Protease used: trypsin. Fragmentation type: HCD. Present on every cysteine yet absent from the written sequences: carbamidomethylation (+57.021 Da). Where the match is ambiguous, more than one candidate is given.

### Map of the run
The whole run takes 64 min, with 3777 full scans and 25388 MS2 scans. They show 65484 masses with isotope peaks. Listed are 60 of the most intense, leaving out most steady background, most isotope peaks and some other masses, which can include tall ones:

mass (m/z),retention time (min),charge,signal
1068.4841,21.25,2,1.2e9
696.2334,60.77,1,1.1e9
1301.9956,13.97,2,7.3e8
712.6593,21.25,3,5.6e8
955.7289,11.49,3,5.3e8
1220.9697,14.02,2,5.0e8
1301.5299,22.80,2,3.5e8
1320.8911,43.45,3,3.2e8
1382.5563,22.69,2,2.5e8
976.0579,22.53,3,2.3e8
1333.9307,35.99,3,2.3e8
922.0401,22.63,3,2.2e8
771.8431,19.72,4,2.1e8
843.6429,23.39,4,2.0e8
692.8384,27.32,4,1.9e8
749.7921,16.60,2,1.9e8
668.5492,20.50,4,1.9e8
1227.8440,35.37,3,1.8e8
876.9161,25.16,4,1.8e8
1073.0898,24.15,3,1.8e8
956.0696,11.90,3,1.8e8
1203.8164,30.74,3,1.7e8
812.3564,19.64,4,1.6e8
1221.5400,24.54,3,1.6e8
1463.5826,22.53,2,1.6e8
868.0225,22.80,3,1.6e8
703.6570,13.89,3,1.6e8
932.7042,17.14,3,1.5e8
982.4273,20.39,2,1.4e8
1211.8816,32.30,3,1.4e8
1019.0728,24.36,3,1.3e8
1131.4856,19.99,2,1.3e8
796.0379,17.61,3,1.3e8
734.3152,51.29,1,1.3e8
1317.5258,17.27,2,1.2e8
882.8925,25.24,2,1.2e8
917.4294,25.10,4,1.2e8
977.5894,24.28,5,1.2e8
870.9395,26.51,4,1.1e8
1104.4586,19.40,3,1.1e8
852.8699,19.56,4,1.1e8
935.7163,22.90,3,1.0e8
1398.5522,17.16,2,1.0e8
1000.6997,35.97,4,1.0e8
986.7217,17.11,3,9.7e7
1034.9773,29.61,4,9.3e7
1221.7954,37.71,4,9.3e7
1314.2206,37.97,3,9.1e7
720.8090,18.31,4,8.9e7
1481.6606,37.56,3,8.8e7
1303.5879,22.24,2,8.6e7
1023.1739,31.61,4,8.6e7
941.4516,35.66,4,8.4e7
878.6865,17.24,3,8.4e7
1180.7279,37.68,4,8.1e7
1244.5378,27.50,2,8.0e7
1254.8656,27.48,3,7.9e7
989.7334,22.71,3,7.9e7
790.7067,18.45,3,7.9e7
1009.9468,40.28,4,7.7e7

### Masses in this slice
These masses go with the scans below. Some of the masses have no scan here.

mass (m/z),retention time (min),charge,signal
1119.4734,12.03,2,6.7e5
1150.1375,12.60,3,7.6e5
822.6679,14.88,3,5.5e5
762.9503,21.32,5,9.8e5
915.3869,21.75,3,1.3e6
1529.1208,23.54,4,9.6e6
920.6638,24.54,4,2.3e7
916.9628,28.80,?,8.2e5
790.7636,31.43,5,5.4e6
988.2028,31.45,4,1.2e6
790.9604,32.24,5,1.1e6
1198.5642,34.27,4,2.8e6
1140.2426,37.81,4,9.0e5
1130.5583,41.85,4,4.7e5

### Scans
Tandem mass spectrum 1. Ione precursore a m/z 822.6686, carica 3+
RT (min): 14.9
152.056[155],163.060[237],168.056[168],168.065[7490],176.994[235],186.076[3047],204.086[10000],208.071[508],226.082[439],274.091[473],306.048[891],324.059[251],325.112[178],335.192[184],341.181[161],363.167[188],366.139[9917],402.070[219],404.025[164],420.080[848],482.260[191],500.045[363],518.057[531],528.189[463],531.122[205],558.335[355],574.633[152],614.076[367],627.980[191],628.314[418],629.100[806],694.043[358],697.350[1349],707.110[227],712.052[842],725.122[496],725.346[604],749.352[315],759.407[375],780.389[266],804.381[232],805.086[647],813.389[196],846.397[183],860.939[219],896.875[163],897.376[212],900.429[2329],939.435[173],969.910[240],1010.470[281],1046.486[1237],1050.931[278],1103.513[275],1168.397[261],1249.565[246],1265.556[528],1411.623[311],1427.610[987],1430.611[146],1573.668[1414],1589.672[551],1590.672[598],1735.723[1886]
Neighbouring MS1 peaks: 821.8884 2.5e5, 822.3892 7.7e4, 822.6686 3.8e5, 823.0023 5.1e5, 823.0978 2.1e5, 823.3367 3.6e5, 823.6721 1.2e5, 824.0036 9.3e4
ID: KAGEDDDERECGEEEEEQPSK
Match confidence: 60%
Identified fragments:
mz,ion
366.139,b7++
846.397,y7
1735.723,y14

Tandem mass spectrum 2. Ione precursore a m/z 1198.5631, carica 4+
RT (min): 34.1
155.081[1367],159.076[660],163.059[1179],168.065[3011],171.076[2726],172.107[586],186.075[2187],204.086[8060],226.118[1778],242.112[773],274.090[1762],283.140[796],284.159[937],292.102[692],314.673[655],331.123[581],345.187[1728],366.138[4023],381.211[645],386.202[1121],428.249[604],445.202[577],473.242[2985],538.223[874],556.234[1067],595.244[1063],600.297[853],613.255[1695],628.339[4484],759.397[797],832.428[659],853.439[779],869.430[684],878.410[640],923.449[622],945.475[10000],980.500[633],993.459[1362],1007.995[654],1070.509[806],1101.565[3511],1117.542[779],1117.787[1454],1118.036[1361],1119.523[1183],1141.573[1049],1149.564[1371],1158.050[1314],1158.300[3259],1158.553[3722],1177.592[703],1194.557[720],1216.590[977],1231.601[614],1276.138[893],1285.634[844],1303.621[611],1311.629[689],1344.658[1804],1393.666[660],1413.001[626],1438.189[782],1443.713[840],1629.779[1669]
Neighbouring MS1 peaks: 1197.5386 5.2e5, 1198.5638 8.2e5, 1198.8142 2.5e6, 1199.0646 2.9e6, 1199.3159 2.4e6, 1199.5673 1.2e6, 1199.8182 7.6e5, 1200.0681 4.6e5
ID: NMTEDVAQTLKFMYGSLDSAFCQVENTPRLDHFFSLFFER
Match confidence: 60%
Identified fragments:
mz,ion
226.118,y3++
473.242,y7++
945.475,y7
1141.573,y18++
1231.601,b11
1344.658,y10

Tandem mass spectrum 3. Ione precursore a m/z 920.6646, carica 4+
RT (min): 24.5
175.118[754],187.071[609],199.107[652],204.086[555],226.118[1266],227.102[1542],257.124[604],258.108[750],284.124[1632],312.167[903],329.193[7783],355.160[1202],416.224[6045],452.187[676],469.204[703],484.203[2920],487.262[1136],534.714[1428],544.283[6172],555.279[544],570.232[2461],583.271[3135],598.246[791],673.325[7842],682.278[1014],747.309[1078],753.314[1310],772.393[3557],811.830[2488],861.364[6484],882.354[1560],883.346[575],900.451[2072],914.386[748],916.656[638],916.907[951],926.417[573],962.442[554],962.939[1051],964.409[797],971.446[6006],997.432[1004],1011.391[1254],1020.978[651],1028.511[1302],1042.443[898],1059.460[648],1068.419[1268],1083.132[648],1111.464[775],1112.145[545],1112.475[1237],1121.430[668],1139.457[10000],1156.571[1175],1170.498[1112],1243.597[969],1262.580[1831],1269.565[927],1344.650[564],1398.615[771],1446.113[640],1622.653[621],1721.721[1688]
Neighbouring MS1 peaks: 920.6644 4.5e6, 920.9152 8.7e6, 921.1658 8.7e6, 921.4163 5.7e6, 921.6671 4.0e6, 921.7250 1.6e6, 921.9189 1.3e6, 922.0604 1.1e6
ID: no confident match

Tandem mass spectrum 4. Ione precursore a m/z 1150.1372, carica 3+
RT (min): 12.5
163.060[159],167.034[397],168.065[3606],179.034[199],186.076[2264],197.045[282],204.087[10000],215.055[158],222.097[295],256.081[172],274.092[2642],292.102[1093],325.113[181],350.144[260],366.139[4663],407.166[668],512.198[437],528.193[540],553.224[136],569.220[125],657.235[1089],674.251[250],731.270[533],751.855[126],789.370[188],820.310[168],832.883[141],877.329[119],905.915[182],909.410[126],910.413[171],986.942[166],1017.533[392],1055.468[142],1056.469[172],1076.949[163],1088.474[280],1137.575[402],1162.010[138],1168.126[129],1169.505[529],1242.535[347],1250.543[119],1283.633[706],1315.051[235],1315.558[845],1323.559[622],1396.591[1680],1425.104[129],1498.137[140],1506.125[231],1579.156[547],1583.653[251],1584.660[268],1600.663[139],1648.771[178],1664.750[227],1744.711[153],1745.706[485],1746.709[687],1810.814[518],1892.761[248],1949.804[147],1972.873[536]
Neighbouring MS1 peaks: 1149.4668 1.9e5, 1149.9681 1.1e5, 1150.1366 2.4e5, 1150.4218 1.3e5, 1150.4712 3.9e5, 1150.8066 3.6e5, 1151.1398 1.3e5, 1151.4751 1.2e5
ID: not identified

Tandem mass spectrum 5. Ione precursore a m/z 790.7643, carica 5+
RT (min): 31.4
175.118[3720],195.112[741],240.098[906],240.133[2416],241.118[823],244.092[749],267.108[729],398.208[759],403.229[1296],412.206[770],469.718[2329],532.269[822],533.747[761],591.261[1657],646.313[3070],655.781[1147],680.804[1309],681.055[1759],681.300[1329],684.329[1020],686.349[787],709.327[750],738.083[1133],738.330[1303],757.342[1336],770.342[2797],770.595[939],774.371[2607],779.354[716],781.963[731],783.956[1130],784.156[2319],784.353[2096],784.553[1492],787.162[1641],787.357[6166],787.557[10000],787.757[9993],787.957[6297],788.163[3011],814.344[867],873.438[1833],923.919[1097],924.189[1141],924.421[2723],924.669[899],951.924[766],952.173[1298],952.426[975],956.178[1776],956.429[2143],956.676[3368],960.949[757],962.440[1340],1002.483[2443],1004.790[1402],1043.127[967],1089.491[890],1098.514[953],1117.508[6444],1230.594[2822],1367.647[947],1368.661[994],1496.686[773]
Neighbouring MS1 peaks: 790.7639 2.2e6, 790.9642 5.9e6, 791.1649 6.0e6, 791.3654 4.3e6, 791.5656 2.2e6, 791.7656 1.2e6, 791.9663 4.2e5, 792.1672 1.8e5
ID: KELNSNHDGADETSEKEQQEAIEHIDEVQNEIDR
Match confidence: 99%
Identified fragments:
mz,ion
175.118,y1
240.133,b2-H2O
241.118,b2-NH3
244.092,int NE
267.108,int EH
403.229,y3
412.206,b7++
469.718,b8++
532.269,y4
533.747,b10++
591.261,b11++
646.313,y5
655.781,b12++
684.329,y11++
686.349,b6
774.371,y6
787.162,prec-H2O^5
787.357,prec-NH3^5
787.557,prec-NH3^5 M+1
787.757,prec-NH3^5 M+2
787.957,prec-NH3^5 M+3
814.344,b15++
873.438,y7
960.949,y16-NH3++
1002.483,y8
1004.790,y26+++
1043.127,y27+++
1089.491,y18-NH3++
1117.508,y9
1230.594,y10
1367.647,y11
1368.661,y11 M+1
1496.686,y12

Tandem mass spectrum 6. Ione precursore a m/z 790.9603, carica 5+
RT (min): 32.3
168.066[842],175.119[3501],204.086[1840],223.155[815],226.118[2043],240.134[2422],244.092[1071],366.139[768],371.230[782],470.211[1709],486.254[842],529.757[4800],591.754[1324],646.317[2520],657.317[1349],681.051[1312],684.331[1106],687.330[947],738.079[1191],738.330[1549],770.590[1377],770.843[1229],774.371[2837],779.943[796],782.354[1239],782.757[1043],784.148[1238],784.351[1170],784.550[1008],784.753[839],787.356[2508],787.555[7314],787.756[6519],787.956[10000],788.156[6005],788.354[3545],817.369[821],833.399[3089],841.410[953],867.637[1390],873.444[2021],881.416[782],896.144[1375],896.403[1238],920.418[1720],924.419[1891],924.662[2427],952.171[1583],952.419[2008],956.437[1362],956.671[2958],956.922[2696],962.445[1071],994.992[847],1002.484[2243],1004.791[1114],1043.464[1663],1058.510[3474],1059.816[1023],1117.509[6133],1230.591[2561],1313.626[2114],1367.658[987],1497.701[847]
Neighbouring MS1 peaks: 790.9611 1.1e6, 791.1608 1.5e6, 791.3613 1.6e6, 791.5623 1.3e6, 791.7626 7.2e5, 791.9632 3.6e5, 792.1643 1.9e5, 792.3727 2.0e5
Compared with scan 5, this peptide measures about 0.98 Da heavier. Shared peaks include that scan's y6, y7, y8, y9, y10, y11, y11++ and y26+++. Moved by the same mass, divided by the ion's charge: that scan's b6 to 687.330, b8++ to 470.211, b11++ to 591.754.
ID: KELN[+0.9840]SNHDGADETSEKEQQEAIEHIDEVQNEIDR
Match confidence: 80%
Other candidates: KELNSN[+0.9840]HDGADETSEKEQQEAIEHIDEVQNEIDR (10%)
Identified fragments, taking the likeliest candidate:
mz,ion
175.119,y1
240.134,b2-H2O
244.092,int DGA
371.230,b3
470.211,b8++
486.254,b4
591.754,b11++
646.317,y5
684.331,y11++
687.330,b6
774.371,y6
787.356,prec-H2O^5
787.555,prec-NH3^5
787.756,prec-NH3^5 M+1
787.956,prec-NH3^5 M+2
788.156,prec-NH3^5 M+3
873.444,y7
1002.484,y8
1004.791,y26+++
1059.816,b28+++
1117.509,y9
1230.591,y10
1367.658,y11

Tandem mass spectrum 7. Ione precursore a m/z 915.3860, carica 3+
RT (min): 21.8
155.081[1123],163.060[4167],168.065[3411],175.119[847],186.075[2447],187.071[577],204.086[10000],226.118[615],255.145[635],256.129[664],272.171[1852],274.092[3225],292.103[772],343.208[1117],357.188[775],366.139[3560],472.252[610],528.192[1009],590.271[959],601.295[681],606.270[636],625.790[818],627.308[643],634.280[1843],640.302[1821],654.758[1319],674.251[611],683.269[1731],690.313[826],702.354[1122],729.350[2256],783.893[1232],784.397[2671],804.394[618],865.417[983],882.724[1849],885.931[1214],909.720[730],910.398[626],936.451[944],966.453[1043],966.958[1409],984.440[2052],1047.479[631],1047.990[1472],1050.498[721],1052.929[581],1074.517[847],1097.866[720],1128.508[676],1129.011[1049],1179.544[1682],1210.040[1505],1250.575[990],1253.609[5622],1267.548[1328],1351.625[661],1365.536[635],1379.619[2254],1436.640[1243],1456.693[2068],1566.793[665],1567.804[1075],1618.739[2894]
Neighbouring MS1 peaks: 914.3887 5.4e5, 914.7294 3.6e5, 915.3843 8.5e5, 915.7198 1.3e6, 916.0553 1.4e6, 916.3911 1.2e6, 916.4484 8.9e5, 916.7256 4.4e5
ID: EMSKNYTPEVAEK carrying about 1216 Da of N-glycan of unsettled composition, taking the precursor as the M+2 isotope peak
Match confidence: 90%
Identified fragments:
mz,ion
168.065,HexNAc-2H2O oxonium
186.075,HexNAc-H2O oxonium
204.086,HexNAc oxonium
366.139,HexHexNAc oxonium
528.192,Hex2HexNAc oxonium
590.271,b5
625.790,b11++
690.313,b12++
936.451,y8
966.453,Y2++
966.958,Y2++ M+1
1047.479,Y3++
1047.990,Y3++ M+1
1050.498,y9
1128.508,Y4++
1129.011,Y4++ M+1
1179.544,b10
1250.575,b11
1351.625,a12
1379.619,b12

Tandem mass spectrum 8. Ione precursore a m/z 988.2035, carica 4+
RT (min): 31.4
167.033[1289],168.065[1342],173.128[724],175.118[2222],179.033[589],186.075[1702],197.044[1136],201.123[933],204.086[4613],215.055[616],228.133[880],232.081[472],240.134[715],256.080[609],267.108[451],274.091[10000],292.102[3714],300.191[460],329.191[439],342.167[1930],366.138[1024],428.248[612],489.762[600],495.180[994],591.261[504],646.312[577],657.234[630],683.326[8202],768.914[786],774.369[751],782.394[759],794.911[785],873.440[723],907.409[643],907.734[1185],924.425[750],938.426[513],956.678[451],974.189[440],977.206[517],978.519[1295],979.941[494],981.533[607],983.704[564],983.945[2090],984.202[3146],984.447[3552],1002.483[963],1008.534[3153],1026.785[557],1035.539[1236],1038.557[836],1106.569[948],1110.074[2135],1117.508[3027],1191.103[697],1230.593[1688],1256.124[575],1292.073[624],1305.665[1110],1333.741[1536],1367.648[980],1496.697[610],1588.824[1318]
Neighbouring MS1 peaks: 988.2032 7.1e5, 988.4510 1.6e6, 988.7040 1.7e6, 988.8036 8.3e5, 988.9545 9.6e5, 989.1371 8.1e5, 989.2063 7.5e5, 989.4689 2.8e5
The same neutral mass as scan 5, at another charge and at about the same time. The peaks in common include scan 5's y5, y6, y7, y8, y9, y10, y11 and y12.
ID: KELNSNHDGADETSEKEQQEAIEHIDEVQNEIDR
Match confidence: 90%
Identified fragments:
mz,ion
175.118,y1
240.134,b2-H2O
591.261,b11++
646.312,y5
774.369,y6
873.440,y7
907.409,b24+++
938.426,b8
983.704,prec-H2O++++
983.945,prec-NH3++++
984.202,prec-NH3++++ M+1
984.447,prec-NH3++++ M+2
1002.483,y8
1117.508,y9
1230.593,y10
1292.073,b23++
1367.648,y11
1496.697,y12

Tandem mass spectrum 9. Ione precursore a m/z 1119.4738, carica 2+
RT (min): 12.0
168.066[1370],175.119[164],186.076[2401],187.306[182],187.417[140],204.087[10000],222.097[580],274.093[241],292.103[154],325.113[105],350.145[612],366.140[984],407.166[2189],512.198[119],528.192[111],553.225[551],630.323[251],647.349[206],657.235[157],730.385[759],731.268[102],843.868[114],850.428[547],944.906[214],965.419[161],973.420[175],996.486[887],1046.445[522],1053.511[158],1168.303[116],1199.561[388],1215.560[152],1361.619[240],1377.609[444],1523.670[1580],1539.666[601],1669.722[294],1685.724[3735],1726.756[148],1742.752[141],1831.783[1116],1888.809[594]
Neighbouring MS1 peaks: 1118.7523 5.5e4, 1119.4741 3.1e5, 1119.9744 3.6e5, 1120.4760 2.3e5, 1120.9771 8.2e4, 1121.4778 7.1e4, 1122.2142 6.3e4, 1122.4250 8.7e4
ID: SPPCASDCFGSNGNGASRPGSR
Match confidence: 60%
Identified fragments:
mz,ion
175.119,y1
730.385,y7
1199.561,y13-NH3
1523.670,y15

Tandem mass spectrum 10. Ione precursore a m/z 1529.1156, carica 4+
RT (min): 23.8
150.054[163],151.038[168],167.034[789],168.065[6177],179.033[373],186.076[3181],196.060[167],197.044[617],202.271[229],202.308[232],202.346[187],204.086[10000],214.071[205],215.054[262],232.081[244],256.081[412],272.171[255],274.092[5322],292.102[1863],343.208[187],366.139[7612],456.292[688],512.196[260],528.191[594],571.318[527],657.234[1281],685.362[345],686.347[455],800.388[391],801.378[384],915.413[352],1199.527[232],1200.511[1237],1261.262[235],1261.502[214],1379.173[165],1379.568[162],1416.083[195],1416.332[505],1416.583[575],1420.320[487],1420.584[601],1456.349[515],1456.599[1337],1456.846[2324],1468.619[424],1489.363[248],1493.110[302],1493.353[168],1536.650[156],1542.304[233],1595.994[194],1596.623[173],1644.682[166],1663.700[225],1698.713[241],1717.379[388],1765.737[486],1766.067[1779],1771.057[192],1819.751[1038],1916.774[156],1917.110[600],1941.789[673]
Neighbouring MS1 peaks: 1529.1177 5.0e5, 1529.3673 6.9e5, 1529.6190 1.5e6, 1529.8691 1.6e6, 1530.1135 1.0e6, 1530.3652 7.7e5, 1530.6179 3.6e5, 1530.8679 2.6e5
ID: unknown

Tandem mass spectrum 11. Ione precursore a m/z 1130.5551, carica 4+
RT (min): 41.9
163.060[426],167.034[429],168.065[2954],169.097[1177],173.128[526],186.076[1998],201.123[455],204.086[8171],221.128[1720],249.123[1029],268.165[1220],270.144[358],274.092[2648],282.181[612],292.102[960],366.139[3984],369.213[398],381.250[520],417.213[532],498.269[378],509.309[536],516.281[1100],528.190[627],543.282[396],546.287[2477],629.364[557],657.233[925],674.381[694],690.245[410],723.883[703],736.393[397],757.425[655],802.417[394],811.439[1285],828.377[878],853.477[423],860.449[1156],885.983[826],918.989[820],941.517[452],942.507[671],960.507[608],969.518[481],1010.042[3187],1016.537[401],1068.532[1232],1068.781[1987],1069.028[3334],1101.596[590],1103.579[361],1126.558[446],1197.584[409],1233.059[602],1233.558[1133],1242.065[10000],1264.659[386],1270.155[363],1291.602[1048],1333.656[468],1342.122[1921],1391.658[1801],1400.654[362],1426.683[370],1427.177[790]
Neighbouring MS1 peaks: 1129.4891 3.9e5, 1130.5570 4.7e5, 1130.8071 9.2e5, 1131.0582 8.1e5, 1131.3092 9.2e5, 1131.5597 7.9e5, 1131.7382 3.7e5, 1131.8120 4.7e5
ID: no confident match

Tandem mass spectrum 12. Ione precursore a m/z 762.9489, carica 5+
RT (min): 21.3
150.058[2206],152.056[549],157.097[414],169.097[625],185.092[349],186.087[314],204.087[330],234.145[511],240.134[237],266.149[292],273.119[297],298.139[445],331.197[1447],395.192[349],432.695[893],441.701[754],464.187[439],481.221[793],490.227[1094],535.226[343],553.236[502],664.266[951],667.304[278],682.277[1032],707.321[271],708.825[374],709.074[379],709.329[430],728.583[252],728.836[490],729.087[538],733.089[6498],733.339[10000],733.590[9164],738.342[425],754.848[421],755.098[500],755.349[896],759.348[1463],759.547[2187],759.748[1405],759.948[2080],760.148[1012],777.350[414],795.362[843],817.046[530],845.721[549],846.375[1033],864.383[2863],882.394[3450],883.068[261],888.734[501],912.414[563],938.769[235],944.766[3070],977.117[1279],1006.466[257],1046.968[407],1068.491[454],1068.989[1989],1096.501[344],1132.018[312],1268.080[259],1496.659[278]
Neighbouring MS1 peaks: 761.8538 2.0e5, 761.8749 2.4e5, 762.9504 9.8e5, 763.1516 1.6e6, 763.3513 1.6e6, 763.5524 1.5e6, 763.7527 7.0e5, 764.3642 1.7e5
ID: ADLQDSFSGKLAPSEEAGSHSACYLLVTDEGEDSPK
Match confidence: 55%
Identified fragments:
mz,ion
157.097,y3-H2O++
331.197,y3
759.348,prec-H2O^5
759.547,prec-NH3^5
759.748,prec-NH3^5 M+1
759.948,prec-NH3^5 M+2
760.148,prec-NH3^5 M+3
777.350,b7
846.375,b8-H2O
864.383,b8
1068.491,y20++

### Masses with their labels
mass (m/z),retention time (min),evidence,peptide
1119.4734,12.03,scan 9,SPPCASDCFGSNGNGASRPGSR (uncertain)
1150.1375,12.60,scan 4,unknown
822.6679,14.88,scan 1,KAGEDDDERECGEEEEEQPSK (uncertain)
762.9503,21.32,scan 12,ADLQDSFSGKLAPSEEAGSHSACYLLVTDEGEDSPK (uncertain)
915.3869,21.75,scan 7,"EMSKNYTPEVAEK with an N-glycan of about 1216 Da, composition not settled, taking the precursor as the M+2 isotope peak"
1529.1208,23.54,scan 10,unknown
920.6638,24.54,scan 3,unknown
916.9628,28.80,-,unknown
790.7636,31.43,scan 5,KELNSNHDGADETSEKEQQEAIEHIDEVQNEIDR
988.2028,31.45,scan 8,KELNSNHDGADETSEKEQQEAIEHIDEVQNEIDR
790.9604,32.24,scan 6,KELN[+0.9840]SNHDGADETSEKEQQEAIEHIDEVQNEIDR (site uncertain)
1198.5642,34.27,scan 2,NMTEDVAQTLKFMYGSLDSAFCQVENTPRLDHFFSLFFER (uncertain)
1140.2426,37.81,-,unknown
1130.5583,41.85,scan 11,unknown